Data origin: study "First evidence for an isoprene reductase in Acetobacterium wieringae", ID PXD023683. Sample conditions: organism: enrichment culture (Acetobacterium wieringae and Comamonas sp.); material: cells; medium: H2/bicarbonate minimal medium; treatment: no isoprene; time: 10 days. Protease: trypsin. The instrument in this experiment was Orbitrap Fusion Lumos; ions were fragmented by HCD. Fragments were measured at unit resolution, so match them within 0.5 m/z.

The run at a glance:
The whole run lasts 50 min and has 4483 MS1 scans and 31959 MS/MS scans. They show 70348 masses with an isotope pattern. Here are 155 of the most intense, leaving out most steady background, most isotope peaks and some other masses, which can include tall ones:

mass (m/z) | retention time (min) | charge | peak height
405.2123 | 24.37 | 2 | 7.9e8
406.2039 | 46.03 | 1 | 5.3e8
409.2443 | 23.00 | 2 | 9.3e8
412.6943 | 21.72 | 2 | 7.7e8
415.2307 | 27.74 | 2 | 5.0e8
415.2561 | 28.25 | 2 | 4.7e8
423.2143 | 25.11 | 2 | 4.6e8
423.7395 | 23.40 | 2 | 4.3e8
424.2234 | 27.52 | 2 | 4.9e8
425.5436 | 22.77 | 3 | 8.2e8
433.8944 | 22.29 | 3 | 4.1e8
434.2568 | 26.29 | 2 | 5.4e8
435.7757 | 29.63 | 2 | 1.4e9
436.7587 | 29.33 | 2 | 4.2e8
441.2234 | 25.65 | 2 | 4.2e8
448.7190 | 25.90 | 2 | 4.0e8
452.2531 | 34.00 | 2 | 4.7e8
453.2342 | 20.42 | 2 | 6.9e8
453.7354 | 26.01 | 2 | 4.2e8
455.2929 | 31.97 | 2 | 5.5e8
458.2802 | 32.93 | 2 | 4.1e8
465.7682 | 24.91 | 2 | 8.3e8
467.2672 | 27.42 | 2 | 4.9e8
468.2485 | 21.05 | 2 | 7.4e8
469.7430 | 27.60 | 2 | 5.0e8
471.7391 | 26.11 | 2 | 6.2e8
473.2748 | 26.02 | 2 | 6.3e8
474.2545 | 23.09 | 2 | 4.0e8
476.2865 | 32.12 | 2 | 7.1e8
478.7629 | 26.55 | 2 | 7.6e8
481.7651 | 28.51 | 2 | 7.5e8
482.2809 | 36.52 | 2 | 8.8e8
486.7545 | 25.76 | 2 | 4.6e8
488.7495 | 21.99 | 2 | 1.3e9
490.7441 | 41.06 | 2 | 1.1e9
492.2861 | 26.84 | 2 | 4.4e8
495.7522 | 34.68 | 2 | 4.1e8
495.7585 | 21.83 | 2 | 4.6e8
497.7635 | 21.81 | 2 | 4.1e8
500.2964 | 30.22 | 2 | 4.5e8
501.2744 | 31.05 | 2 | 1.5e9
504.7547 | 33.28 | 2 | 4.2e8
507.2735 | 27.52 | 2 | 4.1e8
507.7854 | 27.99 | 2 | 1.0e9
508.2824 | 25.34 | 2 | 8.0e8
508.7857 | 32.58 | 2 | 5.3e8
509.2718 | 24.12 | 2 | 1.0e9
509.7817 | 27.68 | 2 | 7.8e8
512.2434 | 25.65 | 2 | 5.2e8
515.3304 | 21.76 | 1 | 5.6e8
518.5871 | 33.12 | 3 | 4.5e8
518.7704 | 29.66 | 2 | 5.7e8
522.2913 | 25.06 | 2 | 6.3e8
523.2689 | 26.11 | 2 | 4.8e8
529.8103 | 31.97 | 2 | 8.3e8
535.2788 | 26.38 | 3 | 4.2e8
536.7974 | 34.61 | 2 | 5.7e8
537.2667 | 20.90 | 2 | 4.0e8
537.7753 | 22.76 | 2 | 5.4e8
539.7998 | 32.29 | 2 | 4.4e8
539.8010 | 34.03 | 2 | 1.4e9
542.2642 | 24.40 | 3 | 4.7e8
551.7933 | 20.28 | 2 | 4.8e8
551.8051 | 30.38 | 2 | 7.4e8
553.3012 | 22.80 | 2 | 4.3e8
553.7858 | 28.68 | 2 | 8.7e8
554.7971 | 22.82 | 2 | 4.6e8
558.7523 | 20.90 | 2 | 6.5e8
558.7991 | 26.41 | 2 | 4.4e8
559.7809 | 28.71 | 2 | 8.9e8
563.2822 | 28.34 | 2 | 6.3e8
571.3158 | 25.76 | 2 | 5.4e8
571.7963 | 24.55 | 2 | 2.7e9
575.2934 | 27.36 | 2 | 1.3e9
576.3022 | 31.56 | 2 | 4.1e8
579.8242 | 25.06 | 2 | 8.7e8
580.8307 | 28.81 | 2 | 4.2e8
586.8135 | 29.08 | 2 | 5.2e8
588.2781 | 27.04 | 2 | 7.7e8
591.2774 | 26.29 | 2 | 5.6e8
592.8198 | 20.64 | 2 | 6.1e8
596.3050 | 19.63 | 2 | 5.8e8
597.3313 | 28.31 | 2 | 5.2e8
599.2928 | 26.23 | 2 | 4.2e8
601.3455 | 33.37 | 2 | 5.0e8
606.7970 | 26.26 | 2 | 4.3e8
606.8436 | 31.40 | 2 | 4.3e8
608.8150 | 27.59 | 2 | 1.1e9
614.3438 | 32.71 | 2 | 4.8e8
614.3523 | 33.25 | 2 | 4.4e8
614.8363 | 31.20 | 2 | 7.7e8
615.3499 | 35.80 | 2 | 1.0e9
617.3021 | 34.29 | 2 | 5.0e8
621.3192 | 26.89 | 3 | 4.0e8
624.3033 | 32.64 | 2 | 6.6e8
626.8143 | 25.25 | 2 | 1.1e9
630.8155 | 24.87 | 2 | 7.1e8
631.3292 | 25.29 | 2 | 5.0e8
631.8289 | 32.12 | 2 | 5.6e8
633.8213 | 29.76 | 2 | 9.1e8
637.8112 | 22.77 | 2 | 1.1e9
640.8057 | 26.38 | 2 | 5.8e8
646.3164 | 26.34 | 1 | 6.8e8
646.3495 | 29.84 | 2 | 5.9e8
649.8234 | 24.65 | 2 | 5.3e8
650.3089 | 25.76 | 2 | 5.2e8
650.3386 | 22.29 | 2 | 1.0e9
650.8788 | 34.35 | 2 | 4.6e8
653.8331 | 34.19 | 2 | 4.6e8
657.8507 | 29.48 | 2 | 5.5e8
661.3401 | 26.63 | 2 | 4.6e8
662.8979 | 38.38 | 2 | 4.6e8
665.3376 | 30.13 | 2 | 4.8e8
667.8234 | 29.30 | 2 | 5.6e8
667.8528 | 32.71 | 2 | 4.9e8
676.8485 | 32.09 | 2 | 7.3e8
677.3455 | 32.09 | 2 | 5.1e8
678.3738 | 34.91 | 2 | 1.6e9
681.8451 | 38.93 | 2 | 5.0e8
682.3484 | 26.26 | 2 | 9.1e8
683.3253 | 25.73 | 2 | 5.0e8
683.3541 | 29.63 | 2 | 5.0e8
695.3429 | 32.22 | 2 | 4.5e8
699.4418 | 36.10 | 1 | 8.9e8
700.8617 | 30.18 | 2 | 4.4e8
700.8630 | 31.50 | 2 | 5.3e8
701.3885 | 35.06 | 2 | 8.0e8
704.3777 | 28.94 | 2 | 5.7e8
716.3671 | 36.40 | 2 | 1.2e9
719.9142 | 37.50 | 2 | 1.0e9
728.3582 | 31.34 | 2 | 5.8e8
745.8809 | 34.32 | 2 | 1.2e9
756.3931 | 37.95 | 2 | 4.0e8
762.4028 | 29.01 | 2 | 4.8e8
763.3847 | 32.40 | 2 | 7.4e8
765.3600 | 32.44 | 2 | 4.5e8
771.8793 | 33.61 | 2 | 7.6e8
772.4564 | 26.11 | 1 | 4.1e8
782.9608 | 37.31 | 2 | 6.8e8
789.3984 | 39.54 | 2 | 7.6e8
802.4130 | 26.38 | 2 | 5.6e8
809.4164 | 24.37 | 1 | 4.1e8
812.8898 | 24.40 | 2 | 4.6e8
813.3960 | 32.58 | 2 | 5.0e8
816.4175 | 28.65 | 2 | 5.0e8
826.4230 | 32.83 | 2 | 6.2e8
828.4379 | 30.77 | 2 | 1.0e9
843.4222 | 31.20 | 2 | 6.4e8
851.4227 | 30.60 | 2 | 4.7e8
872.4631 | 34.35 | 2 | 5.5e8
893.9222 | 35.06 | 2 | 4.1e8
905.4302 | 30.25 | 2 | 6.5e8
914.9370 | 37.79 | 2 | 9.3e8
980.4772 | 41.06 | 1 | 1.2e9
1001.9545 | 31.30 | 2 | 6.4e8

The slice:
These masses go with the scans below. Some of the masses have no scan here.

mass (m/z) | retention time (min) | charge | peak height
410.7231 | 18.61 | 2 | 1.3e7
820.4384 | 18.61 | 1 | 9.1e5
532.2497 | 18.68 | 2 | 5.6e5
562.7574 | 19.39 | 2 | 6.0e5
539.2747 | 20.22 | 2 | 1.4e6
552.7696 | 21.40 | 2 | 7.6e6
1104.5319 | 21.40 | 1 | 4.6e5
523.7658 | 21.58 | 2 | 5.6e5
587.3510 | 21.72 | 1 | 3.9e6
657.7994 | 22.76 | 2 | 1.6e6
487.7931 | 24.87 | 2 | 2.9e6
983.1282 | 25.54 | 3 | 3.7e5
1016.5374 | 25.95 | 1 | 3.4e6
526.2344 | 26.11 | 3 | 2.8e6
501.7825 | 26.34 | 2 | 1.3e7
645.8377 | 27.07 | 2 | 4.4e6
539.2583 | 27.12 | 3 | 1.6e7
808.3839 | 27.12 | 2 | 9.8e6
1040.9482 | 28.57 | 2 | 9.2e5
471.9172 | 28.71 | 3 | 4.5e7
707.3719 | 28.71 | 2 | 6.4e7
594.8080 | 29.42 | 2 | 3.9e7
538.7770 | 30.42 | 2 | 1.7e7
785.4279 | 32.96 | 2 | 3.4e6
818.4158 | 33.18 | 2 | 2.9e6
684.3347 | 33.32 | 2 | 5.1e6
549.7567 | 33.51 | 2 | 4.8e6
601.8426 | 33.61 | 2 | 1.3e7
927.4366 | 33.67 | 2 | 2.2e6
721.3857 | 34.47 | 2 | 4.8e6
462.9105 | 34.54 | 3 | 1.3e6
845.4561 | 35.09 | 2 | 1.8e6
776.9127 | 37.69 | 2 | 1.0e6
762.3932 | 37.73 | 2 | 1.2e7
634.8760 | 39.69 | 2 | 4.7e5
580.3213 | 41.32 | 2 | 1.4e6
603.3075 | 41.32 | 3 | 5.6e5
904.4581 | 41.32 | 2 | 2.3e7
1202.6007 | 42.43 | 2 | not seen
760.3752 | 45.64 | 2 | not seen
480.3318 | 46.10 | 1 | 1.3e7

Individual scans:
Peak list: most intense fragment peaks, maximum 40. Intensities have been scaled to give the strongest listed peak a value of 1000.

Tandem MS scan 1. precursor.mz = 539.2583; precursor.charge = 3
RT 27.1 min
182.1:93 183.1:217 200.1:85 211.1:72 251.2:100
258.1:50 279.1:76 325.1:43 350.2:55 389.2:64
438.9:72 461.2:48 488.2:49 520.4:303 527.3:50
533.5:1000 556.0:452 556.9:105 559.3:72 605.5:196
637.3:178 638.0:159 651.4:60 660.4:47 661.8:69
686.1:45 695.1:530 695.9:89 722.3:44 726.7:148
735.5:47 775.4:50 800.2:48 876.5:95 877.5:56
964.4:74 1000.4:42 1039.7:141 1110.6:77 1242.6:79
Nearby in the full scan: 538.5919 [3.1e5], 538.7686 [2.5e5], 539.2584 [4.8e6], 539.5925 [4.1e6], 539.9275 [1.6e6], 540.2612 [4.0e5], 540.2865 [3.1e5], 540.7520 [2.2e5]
Best candidate: QVDYAYTDRDLEK (prob. 99%)
Fragment matches: a2 200.1 | b2-NH3 211.1 | y2-H2O 258.1 | b3-H2O 325.1 | y3 389.2 | y7++ 438.9 | b4-H2O 488.2 | y8++ 520.4 | prec-H2O+++ 533.5 | y9++ 556.0 | b5-H2O 559.3 | b10-H2O++ 605.5 | y10++ 637.3 | y5 660.4 | y11-H2O++ 686.1 | y11++ 695.1 | b6-H2O 722.3 | y6 775.4 | y7 876.5 | y7 iso1 877.5 | y8 1039.7 | y9 1110.6

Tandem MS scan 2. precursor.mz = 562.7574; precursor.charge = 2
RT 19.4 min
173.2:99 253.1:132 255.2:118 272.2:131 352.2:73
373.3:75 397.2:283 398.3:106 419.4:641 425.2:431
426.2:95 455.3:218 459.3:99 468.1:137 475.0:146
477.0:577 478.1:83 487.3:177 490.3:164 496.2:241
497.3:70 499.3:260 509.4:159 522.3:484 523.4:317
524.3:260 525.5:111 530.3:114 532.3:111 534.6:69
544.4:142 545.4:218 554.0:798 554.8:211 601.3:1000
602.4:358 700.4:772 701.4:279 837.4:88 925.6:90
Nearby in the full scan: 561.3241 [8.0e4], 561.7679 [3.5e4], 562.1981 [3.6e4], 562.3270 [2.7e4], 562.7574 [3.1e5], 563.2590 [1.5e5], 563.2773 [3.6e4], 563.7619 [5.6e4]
Best candidate: GDDHVNNTPR (prob. 99%)
Fragment matches: b2 173.2 | y2-NH3 255.2 | y2 272.2 | y3 373.3 | a4 397.2 | y7++ 419.4 | b4 425.2 | b4 iso1 426.2 | y8++ 477.0 | y4 487.3 | a5 496.2 | y9++ 534.6 | prec-H2O++ 554.0 | y5 601.3 | y5 iso1 602.4 | y6 700.4 | y6 iso1 701.4 | y7 837.4

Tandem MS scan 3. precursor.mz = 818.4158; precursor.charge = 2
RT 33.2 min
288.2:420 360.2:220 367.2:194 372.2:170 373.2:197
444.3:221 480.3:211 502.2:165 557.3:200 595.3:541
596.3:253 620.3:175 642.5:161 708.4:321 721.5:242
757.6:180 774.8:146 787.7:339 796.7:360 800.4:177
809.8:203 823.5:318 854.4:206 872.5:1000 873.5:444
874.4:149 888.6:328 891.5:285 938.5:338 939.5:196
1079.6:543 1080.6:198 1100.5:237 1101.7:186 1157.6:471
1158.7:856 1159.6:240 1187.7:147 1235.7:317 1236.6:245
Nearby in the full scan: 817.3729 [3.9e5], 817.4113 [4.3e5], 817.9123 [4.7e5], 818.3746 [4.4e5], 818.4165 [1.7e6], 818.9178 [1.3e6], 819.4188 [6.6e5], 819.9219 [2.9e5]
Best candidate: TADIGVGMGITGTDVTK (prob. 90%)
Fragment matches: b3 288.2 | a4 373.2 | y4-H2O 444.3 | b6 557.3 | y6 620.3 | y7 721.5 | prec-H2O++ 809.8 | y9 891.5 | y11 1079.6 | y11 iso1 1080.6 | y13 1235.7 | y13 iso1 1236.6

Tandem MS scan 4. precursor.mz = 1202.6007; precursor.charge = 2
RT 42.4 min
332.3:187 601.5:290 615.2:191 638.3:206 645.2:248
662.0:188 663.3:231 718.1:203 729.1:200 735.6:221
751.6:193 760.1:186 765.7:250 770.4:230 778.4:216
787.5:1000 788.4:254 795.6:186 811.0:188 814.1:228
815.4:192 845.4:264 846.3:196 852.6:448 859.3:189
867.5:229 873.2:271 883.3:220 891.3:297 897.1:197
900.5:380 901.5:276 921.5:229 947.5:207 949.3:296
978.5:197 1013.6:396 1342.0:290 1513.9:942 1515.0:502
Best candidate: ASLEDFDIGDEAQIIGEGLVNAK (prob. 90%)
Fragment matches: y3 332.3 | y6 601.5 | b6-H2O 645.2 | b6 663.3 | y14++ 729.1 | y8-NH3 770.4 | b7 778.4 | y8 787.5 | y8 iso1 788.4 | y16++ 814.1 | b8 891.3 | y9 900.5 | y9 iso1 901.5 | y10 1013.6 | y13 1342.0 | y15 1513.9 | y15 iso1 1515.0

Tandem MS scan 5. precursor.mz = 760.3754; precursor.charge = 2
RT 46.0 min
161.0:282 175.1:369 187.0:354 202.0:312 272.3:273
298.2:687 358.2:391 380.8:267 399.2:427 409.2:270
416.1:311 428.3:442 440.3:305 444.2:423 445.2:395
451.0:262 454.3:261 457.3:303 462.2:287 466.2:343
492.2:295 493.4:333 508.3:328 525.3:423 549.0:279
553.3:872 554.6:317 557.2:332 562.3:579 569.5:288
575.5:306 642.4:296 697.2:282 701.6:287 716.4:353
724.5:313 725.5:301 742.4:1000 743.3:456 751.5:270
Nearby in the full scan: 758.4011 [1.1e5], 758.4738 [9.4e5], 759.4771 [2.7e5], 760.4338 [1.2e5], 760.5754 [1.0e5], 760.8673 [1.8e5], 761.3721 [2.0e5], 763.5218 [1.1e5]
Best candidate: unidentified

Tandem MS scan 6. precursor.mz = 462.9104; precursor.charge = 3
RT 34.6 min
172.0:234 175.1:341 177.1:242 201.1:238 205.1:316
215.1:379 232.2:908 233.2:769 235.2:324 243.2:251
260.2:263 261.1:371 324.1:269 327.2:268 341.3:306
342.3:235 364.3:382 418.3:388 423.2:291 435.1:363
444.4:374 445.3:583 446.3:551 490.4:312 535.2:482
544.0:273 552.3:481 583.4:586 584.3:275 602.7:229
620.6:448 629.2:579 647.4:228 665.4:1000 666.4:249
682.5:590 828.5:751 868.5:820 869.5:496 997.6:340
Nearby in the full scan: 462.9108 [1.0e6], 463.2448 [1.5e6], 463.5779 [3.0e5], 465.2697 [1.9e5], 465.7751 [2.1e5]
Best candidate: FGNAESVVHWLK (prob. 99%)
Fragment matches: a2 177.1 | b2 205.1 | y2-NH3 243.2 | y2 260.2 | y7++ 435.1 | y3 446.3 | y9++ 535.2 | y4 583.4 | y4 iso1 584.3 | y11++ 620.6 | y5 682.5 | y7 868.5 | y7 iso1 869.5 | y8 997.6

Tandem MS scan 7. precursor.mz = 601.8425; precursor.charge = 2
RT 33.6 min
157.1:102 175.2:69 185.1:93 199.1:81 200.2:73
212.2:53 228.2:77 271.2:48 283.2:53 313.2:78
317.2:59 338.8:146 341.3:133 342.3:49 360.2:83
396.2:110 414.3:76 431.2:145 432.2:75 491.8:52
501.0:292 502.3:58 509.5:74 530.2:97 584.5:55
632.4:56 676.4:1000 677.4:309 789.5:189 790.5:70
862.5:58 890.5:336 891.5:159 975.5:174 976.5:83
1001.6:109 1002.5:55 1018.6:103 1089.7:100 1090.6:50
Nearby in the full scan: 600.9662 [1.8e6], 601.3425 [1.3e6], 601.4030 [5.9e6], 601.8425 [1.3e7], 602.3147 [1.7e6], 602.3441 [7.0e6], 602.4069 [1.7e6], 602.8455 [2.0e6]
Best candidate: IAQTIPFDAVK (prob. 99%)
Fragment matches: a2 157.1 | b2 185.1 | y2-H2O 228.2 | b3 313.2 | y3 317.2 | y6++ 338.8 | b4-H2O 396.2 | y4 432.2 | y9-H2O++ 501.0 | b5-H2O 509.5 | y6 676.4 | y6 iso1 677.4 | y7 789.5 | y7 iso1 790.5 | y8 890.5 | y8 iso1 891.5 | y9-NH3 1001.6 | y9-NH3 iso1 1002.5 | y9 1018.6 | y10 1089.7 | y10 iso1 1090.6

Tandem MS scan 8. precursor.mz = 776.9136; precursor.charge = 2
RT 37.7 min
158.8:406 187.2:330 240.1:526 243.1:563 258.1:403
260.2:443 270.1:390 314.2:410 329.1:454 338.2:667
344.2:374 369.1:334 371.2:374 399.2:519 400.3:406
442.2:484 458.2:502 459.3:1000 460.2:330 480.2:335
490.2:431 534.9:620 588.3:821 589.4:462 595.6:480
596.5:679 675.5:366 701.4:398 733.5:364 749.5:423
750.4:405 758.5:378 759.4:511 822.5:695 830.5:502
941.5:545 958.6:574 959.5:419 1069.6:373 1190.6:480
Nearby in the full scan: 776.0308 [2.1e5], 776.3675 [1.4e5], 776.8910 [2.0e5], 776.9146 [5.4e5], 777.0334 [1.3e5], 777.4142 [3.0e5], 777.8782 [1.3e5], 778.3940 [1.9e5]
Best candidate: [-17.0265]-QLLEQQEIEAQIK (prob. 99%)
Fragment matches: y2 260.2 | b3 338.2 | y4 459.3 | y4 iso1 460.2 | y5 588.3 | y6 701.4 | y7 830.5 | y8 958.6 | y8 iso1 959.5

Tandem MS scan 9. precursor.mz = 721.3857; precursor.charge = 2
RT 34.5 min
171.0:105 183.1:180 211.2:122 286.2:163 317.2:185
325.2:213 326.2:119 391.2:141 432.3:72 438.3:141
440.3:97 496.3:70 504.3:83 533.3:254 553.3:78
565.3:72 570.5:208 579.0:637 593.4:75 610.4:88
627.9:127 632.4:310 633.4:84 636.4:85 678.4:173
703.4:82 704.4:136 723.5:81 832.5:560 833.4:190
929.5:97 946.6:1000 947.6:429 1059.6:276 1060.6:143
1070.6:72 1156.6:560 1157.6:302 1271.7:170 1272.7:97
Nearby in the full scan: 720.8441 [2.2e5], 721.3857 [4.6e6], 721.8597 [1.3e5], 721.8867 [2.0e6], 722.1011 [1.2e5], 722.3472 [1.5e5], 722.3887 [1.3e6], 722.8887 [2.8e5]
Best candidate: VADPLNLSVTDAAR (prob. 99%)
Fragment matches: b2 171.0 | b3 286.2 | y3 317.2 | y4 432.3 | b5 496.3 | y5 533.3 | y11++ 579.0 | b6-NH3 593.4 | b6 610.4 | y6 632.4 | y6 iso1 633.4 | y12++ 636.4 | b7 723.5 | y8 832.5 | y8 iso1 833.4 | y9-NH3 929.5 | y9 946.6 | y9 iso1 947.6 | y10 1059.6 | y10 iso1 1060.6 | y11 1156.6 | y11 iso1 1157.6 | y12 1271.7 | y12 iso1 1272.7

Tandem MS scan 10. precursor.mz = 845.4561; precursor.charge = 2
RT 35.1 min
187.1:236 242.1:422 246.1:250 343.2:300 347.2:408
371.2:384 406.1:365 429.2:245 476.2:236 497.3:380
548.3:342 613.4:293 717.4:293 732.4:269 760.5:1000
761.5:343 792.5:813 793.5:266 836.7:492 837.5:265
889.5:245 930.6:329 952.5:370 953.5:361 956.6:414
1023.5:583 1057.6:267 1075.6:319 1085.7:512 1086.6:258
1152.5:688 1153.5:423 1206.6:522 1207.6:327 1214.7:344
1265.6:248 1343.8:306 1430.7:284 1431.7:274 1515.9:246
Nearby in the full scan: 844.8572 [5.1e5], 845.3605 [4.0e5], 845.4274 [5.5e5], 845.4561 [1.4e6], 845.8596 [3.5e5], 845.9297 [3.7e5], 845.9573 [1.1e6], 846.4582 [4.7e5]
Best candidate: RIETLFPVEEESLK (prob. 99%)
Fragment matches: a2 or y2-H2O 242.1 | y3 347.2 | a3 371.2 | b7++ 429.2 | y4 476.2 | b5 613.4 | y6-NH3 717.4 | a6 732.4 | b6 760.5 | b6 iso1 761.5 | prec-H2O++ 836.7 | y8 930.6 | b8 956.6 | a9 1057.6 | b9 1085.7 | b9 iso1 1086.6 | b10 1214.7 | b11 1343.8 | b12 1430.7 | b12 iso1 1431.7 | y13-H2O or a13 1515.9

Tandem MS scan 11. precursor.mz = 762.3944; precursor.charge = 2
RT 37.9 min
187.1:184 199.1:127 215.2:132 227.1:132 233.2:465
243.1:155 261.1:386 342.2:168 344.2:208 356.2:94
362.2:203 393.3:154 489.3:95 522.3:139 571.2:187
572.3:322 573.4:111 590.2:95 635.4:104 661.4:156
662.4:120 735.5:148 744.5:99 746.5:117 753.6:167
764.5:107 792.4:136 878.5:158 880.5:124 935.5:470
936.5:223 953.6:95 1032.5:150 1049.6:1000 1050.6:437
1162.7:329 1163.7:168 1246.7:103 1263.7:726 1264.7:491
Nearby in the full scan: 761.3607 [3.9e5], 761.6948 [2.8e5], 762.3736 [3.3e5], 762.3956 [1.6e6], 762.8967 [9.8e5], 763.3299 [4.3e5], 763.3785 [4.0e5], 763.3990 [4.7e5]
Best candidate: FITLNGDQLEAFR (prob. 99%)
Fragment matches: a2 233.2 | b2-H2O 243.1 | b2 261.1 | b3-H2O 344.2 | b3 362.2 | y3 393.3 | y4 522.3 | b5-H2O 571.2 | b5-NH3 572.3 | b5-NH3 iso1 573.4 | y5 635.4 | y6-NH3 746.5 | prec-H2O++ 753.6 | y7 878.5 | y8 935.5 | y8 iso1 936.5 | y9-NH3 1032.5 | y9 1049.6 | y9 iso1 1050.6 | y10 1162.7 | y10 iso1 1163.7 | y11-NH3 1246.7 | y11 1263.7 | y11 iso1 1264.7

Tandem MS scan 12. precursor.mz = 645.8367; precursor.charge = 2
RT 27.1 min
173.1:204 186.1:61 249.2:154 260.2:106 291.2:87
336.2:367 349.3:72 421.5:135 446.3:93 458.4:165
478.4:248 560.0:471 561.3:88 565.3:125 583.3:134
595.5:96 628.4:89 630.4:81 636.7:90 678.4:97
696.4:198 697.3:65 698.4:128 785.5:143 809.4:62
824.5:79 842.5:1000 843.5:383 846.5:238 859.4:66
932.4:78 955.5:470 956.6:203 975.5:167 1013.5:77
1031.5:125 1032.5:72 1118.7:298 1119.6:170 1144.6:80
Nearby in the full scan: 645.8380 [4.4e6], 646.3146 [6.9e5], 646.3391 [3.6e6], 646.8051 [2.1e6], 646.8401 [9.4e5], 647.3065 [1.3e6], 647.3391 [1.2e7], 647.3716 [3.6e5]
Best candidate: TAYLGSHDSVIK (prob. 99%)
Fragment matches: b2 173.1 | y2 260.2 | b3 336.2 | y4 446.3 | y9++ or a5 478.4 | y10++ 560.0 | y5 561.3 | a6 565.3 | y11++ 595.5 | prec-H2O++ 636.7 | y6 698.4 | y7 785.5 | y8-H2O 824.5 | y8 842.5 | y8 iso1 843.5 | b9 932.4 | y9 955.5 | y9 iso1 956.6 | b10-H2O 1013.5 | b10 1031.5 | b10 iso1 1032.5 | y10 1118.7 | y10 iso1 1119.6 | b11 1144.6

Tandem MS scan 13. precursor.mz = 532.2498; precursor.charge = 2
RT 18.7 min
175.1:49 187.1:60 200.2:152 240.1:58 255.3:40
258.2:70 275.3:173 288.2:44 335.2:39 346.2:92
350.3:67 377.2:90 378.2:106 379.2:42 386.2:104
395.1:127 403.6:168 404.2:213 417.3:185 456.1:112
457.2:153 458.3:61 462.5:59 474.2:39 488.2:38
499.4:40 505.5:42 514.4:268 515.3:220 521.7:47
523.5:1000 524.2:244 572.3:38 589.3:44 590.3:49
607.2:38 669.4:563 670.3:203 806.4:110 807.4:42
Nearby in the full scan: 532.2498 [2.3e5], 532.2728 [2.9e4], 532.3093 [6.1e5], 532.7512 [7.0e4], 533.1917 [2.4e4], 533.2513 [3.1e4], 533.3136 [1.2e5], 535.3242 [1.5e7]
Best candidate: QEHPDQGPR (prob. 99%)
Fragment matches: y1 175.1 | b2-H2O 240.1 | b2 258.2 | y6++ 335.2 | b3-H2O 377.2 | b3-NH3 378.2 | b3 395.1 | y7++ 403.6 | y4 457.2 | y4 iso1 458.3 | b4-H2O 474.2 | prec-H2O++ 523.5 | y5 572.3 | b5-H2O 589.3 | b5-NH3 590.3 | b5 607.2 | y6 669.4 | y6 iso1 670.3 | y7 806.4 | y7 iso1 807.4

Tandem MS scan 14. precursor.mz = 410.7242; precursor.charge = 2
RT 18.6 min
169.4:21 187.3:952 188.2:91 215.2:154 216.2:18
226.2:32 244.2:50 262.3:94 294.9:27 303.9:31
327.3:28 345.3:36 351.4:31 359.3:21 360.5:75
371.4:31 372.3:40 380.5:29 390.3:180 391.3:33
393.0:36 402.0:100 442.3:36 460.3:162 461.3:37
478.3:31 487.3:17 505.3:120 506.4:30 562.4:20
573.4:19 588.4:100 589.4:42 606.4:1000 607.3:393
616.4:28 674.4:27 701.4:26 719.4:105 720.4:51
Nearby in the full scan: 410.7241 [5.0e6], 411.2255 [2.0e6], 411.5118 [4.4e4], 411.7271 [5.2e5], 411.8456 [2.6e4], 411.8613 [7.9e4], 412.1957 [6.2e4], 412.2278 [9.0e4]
Best candidate: TLTDKDK (prob. 95%)
Fragment matches: a2 187.3 | b2 215.2 | y2 262.3 | y5++ 303.9 | y6++ 360.5 | y3-H2O 372.3 | y3 390.3 | y3 iso1 391.3 | prec-H2O++ 402.0 | y4-H2O 487.3 | y4 505.3 | y4 iso1 506.4 | y5-H2O 588.4 | y5 606.4 | y5 iso1 607.3 | b6 674.4 | y6-H2O 701.4 | y6 719.4 | y6 iso1 720.4

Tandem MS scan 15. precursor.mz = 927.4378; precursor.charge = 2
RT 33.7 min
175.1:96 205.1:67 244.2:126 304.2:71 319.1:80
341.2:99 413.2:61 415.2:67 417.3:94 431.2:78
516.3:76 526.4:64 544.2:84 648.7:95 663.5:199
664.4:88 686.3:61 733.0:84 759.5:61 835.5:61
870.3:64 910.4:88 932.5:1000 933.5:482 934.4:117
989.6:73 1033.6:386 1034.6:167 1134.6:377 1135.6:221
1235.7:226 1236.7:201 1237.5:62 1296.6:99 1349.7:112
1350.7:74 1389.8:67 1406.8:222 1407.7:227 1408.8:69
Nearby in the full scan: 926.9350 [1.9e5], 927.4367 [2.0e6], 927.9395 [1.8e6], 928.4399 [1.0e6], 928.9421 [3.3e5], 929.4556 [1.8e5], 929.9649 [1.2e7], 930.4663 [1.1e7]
Best candidate: GFNEGNTTTPGDFVIER (prob. 99%)
Fragment matches: y1 175.1 | b2 205.1 | y2 304.2 | b3 319.1 | y3 417.3 | b4-NH3 431.2 | y4 516.3 | y5 663.5 | y5 iso1 664.4 | y14-H2O++ 759.5 | y7 835.5 | y8 932.5 | y8 iso1 933.5 | y9 1033.6 | y9 iso1 1034.6 | y10 1134.6 | y10 iso1 1135.6 | y11 1235.7 | y11 iso1 1236.7 | y12 1349.7 | y12 iso1 1350.7 | y13-NH3 1389.8 | y13 1406.8 | y13 iso1 1407.7

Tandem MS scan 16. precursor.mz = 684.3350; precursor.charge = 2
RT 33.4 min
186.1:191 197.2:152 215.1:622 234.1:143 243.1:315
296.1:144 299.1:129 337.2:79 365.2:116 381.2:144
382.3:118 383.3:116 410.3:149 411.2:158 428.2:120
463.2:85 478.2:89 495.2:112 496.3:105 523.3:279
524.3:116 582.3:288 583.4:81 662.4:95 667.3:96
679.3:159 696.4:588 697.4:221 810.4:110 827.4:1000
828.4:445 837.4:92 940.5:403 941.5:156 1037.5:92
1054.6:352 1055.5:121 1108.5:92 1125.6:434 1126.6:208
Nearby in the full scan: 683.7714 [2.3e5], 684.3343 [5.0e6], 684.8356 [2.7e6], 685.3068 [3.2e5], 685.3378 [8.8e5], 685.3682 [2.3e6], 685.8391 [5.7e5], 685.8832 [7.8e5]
Best candidate: ELANLMNSNFSK (prob. 99%)
Fragment matches: a2 215.1 | y2 234.1 | b2 243.1 | b3-H2O 296.1 | y3 381.2 | b4-H2O 410.3 | b4-NH3 411.2 | b4 428.2 | y4-NH3 478.2 | y4 495.2 | b5-H2O 523.3 | y5 582.3 | y5 iso1 583.4 | y6-NH3 679.3 | y6 696.4 | y6 iso1 697.4 | y7-NH3 810.4 | y7 827.4 | y7 iso1 828.4 | y8 940.5 | y8 iso1 941.5 | y9-NH3 1037.5 | y9 1054.6 | y9 iso1 1055.5 | y10 1125.6 | y10 iso1 1126.6

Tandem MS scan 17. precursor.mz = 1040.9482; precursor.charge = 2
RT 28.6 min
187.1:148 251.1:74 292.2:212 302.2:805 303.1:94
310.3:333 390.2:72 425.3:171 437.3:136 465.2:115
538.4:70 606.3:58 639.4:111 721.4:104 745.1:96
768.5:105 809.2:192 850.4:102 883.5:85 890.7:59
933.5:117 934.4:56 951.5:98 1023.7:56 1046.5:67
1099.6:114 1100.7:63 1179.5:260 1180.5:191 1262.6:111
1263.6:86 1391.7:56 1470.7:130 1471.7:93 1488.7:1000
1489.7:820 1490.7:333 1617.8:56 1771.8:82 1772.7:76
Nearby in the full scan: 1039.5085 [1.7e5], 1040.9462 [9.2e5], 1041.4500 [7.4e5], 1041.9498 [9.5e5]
Best candidate: DADYKPEYSEDETIDYK (prob. 99%)
Fragment matches: b2 187.1 | y2-H2O 292.2 | b3 302.2 | y2 310.3 | y3 425.3 | a4 437.3 | b4 465.2 | y4 538.4 | y5 639.4 | y12++ 745.1 | y6 768.5 | y13++ 809.2 | y7 883.5 | y14++ 890.7 | y9 1099.6 | y9 iso1 1100.7 | y10 1262.6 | y10 iso1 1263.6 | y11 1391.7 | y12-H2O 1470.7 | y12 1488.7 | y12 iso1 1489.7 | b15 1771.8 | b15 iso1 1772.7

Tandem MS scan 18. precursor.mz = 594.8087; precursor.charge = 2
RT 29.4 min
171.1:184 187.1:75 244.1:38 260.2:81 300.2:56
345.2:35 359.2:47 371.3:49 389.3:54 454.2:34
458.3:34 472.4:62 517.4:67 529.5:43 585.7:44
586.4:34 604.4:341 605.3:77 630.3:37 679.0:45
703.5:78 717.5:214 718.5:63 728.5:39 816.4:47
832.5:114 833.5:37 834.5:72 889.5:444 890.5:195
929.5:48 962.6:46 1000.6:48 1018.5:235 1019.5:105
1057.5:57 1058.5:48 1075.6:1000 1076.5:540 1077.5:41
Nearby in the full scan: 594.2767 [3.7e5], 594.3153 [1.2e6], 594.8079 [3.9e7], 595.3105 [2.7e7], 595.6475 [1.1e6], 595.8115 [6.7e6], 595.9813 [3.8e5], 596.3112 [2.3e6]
Best candidate: IGEGDLSQEIK (prob. 99%)
Fragment matches: b2 171.1 | y2 260.2 | b3 300.2 | y6++ 359.2 | y3-H2O 371.3 | y3 389.3 | b5-H2O 454.2 | y4 517.4 | y5 604.4 | y5 iso1 605.3 | y6 717.5 | y6 iso1 718.5 | y7 832.5 | y7 iso1 833.5 | y8 889.5 | y8 iso1 890.5 | b9 929.5 | y9-H2O 1000.6 | y9 1018.5 | y9 iso1 1019.5 | y10-H2O 1057.5 | y10 1075.6 | y10 iso1 1076.5

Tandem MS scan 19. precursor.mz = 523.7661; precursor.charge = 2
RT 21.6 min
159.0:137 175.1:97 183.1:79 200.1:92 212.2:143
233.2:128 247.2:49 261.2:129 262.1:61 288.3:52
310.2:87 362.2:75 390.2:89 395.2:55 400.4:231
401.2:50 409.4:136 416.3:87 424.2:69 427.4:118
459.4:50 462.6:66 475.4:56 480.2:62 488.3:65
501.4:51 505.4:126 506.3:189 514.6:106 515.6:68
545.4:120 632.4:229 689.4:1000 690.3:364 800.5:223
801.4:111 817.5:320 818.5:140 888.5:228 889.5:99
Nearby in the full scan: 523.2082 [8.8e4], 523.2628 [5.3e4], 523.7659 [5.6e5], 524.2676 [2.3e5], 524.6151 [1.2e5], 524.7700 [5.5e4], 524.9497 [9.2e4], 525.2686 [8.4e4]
Best candidate: ASAQGSEQLR (prob. 70%) or ASAQGSEQIR (prob. 30%)
The sequence fits with Ile and with Leu.
Fragment matches (best match): b2 159.0 | y1 175.1 | b3-H2O 212.2 | y2 288.3 | y7-H2O++ 400.4 | y7++ 409.4 | y3 416.3 | y9++ 488.3 | prec-H2O++ 514.6 | y4 545.4 | y5 632.4 | y6 689.4 | y6 iso1 690.3 | y7-NH3 800.5 | y7-NH3 iso1 801.4 | y7 817.5 | y7 iso1 818.5 | y8 888.5 | y8 iso1 889.5

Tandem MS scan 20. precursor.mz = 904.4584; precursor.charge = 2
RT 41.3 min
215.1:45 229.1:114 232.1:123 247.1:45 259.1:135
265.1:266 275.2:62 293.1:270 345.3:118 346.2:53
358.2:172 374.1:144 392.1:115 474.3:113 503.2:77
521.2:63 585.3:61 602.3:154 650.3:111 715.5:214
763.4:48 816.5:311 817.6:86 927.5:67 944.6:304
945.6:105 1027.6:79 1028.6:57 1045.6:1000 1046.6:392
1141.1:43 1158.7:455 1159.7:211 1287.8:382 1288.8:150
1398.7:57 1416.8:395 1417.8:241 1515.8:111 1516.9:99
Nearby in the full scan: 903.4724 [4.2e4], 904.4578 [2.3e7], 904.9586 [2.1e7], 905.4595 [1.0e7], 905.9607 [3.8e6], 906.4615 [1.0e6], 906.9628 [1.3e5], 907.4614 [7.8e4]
Best candidate: EYVEEITQTLQELGR (prob. 99%)
Fragment matches: y2-NH3 215.1 | y2 232.1 | a2 265.1 | b2-H2O 275.2 | b2 293.1 | y3 345.3 | b3-H2O 374.1 | b3 392.1 | y4 474.3 | b4-H2O 503.2 | b4 521.2 | y5-NH3 585.3 | y5 602.3 | b5 650.3 | y6 715.5 | b6 763.4 | y7 816.5 | y7 iso1 817.6 | y8-NH3 927.5 | y8 944.6 | y8 iso1 945.6 | y9-H2O 1027.6 | y9 1045.6 | y9 iso1 1046.6 | y10 1158.7 | y10 iso1 1159.7 | y11 1287.8 | y11 iso1 1288.8 | y12-H2O 1398.7 | y12 1416.8 | y12 iso1 1417.8 | y13 1515.8 | y13 iso1 1516.9

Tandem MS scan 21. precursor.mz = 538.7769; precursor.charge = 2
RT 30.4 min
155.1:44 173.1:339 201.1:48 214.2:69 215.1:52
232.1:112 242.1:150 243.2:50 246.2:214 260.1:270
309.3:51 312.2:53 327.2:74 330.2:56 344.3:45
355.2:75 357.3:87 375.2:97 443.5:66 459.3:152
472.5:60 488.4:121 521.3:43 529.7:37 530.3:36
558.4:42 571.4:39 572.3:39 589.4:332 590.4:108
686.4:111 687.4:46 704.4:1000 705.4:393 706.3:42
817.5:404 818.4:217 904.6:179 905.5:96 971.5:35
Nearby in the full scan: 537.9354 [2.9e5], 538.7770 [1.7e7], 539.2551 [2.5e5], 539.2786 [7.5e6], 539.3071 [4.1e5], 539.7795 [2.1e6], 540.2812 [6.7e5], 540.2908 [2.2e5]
Best candidate: DGSLDTLEVK (prob. 99%)
Fragment matches: b2-H2O 155.1 | b2 173.1 | a3 232.1 | b3-H2O 242.1 | y2 246.2 | b3 260.1 | b4-H2O 355.2 | y3-H2O 357.3 | y3 375.2 | y9-H2O++ 472.5 | y4 488.4 | y5-NH3 572.3 | y5 589.4 | y5 iso1 590.4 | y6-H2O 686.4 | y6 704.4 | y6 iso1 705.4 | y7 817.5 | y7 iso1 818.4 | y8 904.6 | y8 iso1 905.5

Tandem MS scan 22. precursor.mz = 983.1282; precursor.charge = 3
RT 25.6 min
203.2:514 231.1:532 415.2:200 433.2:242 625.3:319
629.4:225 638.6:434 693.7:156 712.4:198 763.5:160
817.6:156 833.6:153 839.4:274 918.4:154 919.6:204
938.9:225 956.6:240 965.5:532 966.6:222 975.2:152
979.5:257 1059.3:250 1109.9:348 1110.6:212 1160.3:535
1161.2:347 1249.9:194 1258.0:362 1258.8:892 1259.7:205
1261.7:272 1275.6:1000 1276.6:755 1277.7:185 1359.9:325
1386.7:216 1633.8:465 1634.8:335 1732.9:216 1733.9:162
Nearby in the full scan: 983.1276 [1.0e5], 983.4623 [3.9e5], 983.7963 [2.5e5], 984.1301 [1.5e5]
Best candidate: TESDPVTTNQAAVTEQPAQSETKEEEK (prob. 90%)
Fragment matches: a2 203.2 | b2 231.1 | b4-H2O 415.2 | b4 433.2 | b6 629.4 | y11++ 638.6 | b7-H2O 712.4 | y6 763.5 | y14++ 817.6 | y23+++ 839.4 | y8 979.5 | y19++ 1059.3 | y20++ 1109.9 | y21++ 1160.3 | y23++ 1258.0 | y11 1275.6 | y11 iso1 1276.6 | y12-NH3 1386.7 | y14 1633.8 | y14 iso1 1634.8 | y15 1732.9 | y15 iso1 1733.9

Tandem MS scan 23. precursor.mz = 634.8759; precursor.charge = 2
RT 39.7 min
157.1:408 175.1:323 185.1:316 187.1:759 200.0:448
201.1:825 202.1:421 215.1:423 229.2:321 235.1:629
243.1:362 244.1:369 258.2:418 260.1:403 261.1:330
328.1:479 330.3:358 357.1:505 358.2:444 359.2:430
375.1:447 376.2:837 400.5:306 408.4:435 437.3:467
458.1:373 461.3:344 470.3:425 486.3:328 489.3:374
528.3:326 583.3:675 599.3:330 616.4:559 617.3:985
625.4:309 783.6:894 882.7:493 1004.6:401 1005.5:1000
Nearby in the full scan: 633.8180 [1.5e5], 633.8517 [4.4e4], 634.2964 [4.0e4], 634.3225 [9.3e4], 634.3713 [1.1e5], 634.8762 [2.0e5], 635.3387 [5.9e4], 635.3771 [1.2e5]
Best candidate: GEAEVSLPLLLK (prob. 99%)
Fragment matches: b2 187.1 | b3 258.2 | y2 260.1 | b5 or y4 486.3 | y5 583.3 | y7 783.6 | y8 882.7

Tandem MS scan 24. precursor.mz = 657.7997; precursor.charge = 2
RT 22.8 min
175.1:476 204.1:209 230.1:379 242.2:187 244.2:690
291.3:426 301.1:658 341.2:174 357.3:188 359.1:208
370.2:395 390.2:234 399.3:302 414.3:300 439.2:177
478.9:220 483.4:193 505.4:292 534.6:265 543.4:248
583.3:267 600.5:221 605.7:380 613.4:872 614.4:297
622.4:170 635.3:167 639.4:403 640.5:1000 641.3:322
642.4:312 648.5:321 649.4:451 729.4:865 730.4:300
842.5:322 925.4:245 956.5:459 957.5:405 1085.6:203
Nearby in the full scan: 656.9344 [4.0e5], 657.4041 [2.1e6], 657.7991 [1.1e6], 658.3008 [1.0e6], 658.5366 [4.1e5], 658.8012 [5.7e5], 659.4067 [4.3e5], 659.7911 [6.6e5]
Best candidate: DNENLSHDVSGK (prob. 99%)
Fragment matches: y2 204.1 | b2 230.1 | y3 291.3 | b3-H2O 341.2 | b3 359.1 | y4 390.2 | y9++ 478.9 | y5 505.4 | y10++ 543.4 | y11++ 600.5 | y6 642.4 | prec-H2O++ 648.5 | y7 729.4 | y7 iso1 730.4 | y8 842.5 | b8 925.4 | y9 956.5 | y10 1085.6

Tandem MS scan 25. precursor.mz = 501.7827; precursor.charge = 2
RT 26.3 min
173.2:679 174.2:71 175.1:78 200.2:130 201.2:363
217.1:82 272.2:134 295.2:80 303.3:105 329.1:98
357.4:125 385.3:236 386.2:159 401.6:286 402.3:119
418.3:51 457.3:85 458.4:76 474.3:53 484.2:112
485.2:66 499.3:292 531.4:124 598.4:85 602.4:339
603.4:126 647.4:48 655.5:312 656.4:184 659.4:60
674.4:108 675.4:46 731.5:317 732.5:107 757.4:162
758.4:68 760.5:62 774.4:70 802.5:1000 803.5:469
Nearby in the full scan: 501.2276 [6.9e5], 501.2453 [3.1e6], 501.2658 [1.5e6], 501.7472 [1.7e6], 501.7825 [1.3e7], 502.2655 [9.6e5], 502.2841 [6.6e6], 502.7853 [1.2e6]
Best candidate: SIAEALDRK (prob. 99%)
Fragment matches: a2 173.2 | b2 201.2 | b3 272.2 | y2 303.3 | y6-H2O++ 357.4 | y3 418.3 | y4 531.4 | y5 602.4 | y5 iso1 603.4 | y6 731.5 | y6 iso1 732.5 | y7 802.5 | y7 iso1 803.5

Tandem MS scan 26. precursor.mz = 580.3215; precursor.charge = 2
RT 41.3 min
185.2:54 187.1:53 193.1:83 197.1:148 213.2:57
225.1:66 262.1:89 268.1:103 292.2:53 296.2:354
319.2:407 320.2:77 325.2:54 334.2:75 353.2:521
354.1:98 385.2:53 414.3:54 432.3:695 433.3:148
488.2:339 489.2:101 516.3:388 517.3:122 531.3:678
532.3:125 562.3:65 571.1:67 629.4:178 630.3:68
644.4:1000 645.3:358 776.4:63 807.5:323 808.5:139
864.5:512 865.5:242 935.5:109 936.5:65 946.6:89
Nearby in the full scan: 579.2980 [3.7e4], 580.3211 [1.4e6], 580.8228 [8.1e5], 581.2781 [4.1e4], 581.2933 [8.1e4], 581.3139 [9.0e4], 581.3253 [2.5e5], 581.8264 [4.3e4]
Best candidate: [-17.0265]-QLAGYLVLGDK (prob. 99%)
Fragment matches: a2 197.1 | b2 225.1 | y2 262.1 | a3 268.1 | b3 296.2 | y3 319.2 | a4 325.2 | b4 353.2 | b4 iso1 354.1 | y4-H2O 414.3 | y4 432.3 | y4 iso1 433.3 | b5 516.3 | b5 iso1 517.3 | y5 531.3 | y5 iso1 532.3 | b6 629.4 | b6 iso1 630.3 | y6 644.4 | y6 iso1 645.3 | y7 807.5 | y7 iso1 808.5 | y8 864.5 | y8 iso1 865.5 | y9 935.5 | y9 iso1 936.5

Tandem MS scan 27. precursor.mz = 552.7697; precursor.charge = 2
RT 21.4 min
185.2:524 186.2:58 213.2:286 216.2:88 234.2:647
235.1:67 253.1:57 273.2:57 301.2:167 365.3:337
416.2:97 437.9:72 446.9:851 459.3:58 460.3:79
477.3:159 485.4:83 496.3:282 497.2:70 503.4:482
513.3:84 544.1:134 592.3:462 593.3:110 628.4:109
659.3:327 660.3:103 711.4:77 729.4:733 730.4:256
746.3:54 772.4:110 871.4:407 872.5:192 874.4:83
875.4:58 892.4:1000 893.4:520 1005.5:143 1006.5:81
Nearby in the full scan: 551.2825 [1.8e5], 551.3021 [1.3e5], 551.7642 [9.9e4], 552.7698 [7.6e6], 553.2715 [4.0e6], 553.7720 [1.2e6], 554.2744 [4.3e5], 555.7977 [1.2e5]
Best candidate: VLYHDQDSK (prob. 99%)
Fragment matches: a2 185.2 | b2 213.2 | y2-H2O 216.2 | y2 234.2 | y6++ 365.3 | y7-H2O++ 437.9 | y7++ 446.9 | y4-H2O 459.3 | y4-NH3 460.3 | y4 477.3 | y8++ 503.4 | b4 513.3 | prec-H2O++ 544.1 | y5 592.3 | y5 iso1 593.3 | b5 628.4 | y6-H2O 711.4 | y6 729.4 | y6 iso1 730.4 | b7 871.4 | b7 iso1 872.5 | y7-H2O 874.4 | y7 892.4 | y7 iso1 893.4 | y8 1005.5 | y8 iso1 1006.5

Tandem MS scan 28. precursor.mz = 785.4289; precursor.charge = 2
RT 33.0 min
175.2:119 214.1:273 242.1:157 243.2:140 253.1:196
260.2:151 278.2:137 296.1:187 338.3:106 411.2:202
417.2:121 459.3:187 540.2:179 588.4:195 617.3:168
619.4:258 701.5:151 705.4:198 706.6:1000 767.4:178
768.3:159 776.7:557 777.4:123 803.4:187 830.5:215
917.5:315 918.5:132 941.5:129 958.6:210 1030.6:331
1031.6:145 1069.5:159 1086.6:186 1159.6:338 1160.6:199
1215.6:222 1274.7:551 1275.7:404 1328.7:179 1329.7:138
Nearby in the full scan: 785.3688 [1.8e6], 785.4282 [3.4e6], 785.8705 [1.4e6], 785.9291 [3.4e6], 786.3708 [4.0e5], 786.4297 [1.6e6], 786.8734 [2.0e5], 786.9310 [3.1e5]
Against scan 8, the neutral mass is about 17.03 Da heavier. Shared peaks include scan 8's y2, y4, y5, y6, y7 and y8.
Best candidate: QLLEQQEIEAQIK (prob. 99%)
Fragment matches: a2 214.1 | b2 242.1 | y2 260.2 | b3-NH3 338.3 | y4 459.3 | y5 588.4 | y6 701.5 | prec-H2O++ 776.7 | y7 830.5 | y8-NH3 941.5 | y8 958.6 | y9-NH3 1069.5 | y9 1086.6 | y10 1215.6 | y11 1328.7 | y11 iso1 1329.7

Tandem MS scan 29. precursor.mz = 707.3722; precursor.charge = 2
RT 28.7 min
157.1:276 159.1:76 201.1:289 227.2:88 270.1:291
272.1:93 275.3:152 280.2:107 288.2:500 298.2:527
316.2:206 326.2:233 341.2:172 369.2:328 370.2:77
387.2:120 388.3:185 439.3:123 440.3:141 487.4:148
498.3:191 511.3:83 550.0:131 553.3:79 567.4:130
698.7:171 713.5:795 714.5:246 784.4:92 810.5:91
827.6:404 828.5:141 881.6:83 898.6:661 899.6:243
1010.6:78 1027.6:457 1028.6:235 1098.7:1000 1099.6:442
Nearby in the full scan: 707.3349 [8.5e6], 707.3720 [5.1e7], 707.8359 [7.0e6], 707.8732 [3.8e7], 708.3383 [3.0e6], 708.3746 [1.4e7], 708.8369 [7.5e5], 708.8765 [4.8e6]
Best candidate: EWAEANPEVLKK (prob. 99%)
Fragment matches: imm. W 159.1 | y2 275.3 | a2 288.2 | b2-H2O 298.2 | b2 316.2 | b3-H2O 369.2 | b3 387.2 | y3 388.3 | y4 487.4 | b4-H2O 498.3 | y10++ 550.0 | prec-H2O++ 698.7 | y6 713.5 | y6 iso1 714.5 | y7-NH3 810.5 | y7 827.6 | y7 iso1 828.5 | y8-NH3 881.6 | y8 898.6 | y8 iso1 899.6 | y9-NH3 1010.6 | y9 1027.6 | y9 iso1 1028.6 | y10 1098.7 | y10 iso1 1099.6

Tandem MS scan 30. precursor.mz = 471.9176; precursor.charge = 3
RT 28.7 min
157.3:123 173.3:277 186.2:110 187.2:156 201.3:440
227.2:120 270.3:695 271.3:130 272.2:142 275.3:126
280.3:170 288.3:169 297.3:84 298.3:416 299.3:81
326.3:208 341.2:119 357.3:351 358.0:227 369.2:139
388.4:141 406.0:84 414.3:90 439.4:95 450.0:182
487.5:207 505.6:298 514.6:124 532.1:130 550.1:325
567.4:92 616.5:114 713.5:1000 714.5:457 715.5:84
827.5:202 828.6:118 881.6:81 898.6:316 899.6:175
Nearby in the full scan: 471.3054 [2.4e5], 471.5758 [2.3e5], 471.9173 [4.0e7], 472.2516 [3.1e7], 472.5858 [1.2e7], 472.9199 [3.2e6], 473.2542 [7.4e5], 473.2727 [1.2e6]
The same neutral mass as scan 29, at another charge and at about the same time. The peaks in common include scan 29's y2, y3, y4, y6, y7, y8 and y10++.
Best candidate: EWAEANPEVLKK (prob. 99%)
Fragment matches: y2 275.3 | a2 288.3 | b2-H2O 298.3 | y6++ 357.3 | b3-H2O 369.2 | y3 388.4 | y7++ 414.3 | y8++ 450.0 | y4 487.5 | y9++ 514.6 | y10++ 550.1 | y5 616.5 | y6 713.5 | y6 iso1 714.5 | y7 827.5 | y7 iso1 828.6 | y8-NH3 881.6 | y8 898.6 | y8 iso1 899.6

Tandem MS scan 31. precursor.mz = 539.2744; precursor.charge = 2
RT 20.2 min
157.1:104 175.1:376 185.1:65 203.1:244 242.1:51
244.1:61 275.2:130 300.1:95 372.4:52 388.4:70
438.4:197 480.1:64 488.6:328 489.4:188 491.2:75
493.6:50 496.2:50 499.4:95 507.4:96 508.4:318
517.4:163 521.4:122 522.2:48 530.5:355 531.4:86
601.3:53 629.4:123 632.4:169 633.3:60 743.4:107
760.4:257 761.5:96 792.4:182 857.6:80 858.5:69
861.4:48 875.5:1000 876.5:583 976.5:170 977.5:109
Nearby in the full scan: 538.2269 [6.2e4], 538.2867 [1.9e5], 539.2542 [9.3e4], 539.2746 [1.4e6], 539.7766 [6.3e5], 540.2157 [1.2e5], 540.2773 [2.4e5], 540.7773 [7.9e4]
Best candidate: TTDQDELKK (prob. 99%)
Fragment matches: a2 175.1 | b2-H2O 185.1 | b2 203.1 | y2 275.2 | b3-H2O 300.1 | y3 388.4 | y7++ 438.4 | y8++ 488.6 | y4-H2O 499.4 | y4 517.4 | prec-H2O++ 530.5 | y5 632.4 | y5 iso1 633.3 | y6-NH3 743.4 | y6 760.4 | y6 iso1 761.5 | y7-H2O 857.6 | y7 875.5 | y7 iso1 876.5 | y8 976.5 | y8 iso1 977.5

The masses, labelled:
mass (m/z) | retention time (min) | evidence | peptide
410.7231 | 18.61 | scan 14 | TLTDKDK
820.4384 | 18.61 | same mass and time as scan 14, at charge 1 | TLTDKDK
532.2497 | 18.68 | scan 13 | QEHPDQGPR
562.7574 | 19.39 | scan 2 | GDDHVNNTPR
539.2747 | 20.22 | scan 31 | TTDQDELKK
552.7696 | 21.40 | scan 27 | VLYHDQDSK
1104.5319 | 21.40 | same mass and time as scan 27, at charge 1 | VLYHDQDSK
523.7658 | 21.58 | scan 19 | ASAQGSEQLR (I or L uncertain)
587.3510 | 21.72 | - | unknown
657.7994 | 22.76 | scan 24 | DNENLSHDVSGK
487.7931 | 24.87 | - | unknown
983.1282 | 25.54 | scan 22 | TESDPVTTNQAAVTEQPAQSETKEEEK
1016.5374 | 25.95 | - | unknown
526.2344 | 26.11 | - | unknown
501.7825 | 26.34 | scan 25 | SIAEALDRK
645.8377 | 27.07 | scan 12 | TAYLGSHDSVIK
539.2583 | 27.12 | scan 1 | QVDYAYTDRDLEK
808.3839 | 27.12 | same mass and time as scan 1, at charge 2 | QVDYAYTDRDLEK
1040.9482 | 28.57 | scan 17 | DADYKPEYSEDETIDYK
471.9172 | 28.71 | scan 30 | EWAEANPEVLKK
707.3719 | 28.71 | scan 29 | EWAEANPEVLKK
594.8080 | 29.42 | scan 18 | IGEGDLSQEIK
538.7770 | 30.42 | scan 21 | DGSLDTLEVK
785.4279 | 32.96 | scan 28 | QLLEQQEIEAQIK
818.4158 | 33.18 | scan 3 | TADIGVGMGITGTDVTK
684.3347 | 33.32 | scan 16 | ELANLMNSNFSK
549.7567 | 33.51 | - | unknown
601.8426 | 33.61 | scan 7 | IAQTIPFDAVK
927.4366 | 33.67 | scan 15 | GFNEGNTTTPGDFVIER
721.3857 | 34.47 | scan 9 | VADPLNLSVTDAAR
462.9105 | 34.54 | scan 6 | FGNAESVVHWLK
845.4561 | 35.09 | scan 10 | RIETLFPVEEESLK
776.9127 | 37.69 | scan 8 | [-17.0265]-QLLEQQEIEAQIK
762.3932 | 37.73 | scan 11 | FITLNGDQLEAFR
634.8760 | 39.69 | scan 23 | GEAEVSLPLLLK
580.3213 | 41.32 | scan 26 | [-17.0265]-QLAGYLVLGDK
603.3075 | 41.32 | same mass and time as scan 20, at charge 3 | EYVEEITQTLQELGR
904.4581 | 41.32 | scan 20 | EYVEEITQTLQELGR
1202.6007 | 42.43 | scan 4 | ASLEDFDIGDEAQIIGEGLVNAK
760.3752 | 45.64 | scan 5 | unknown
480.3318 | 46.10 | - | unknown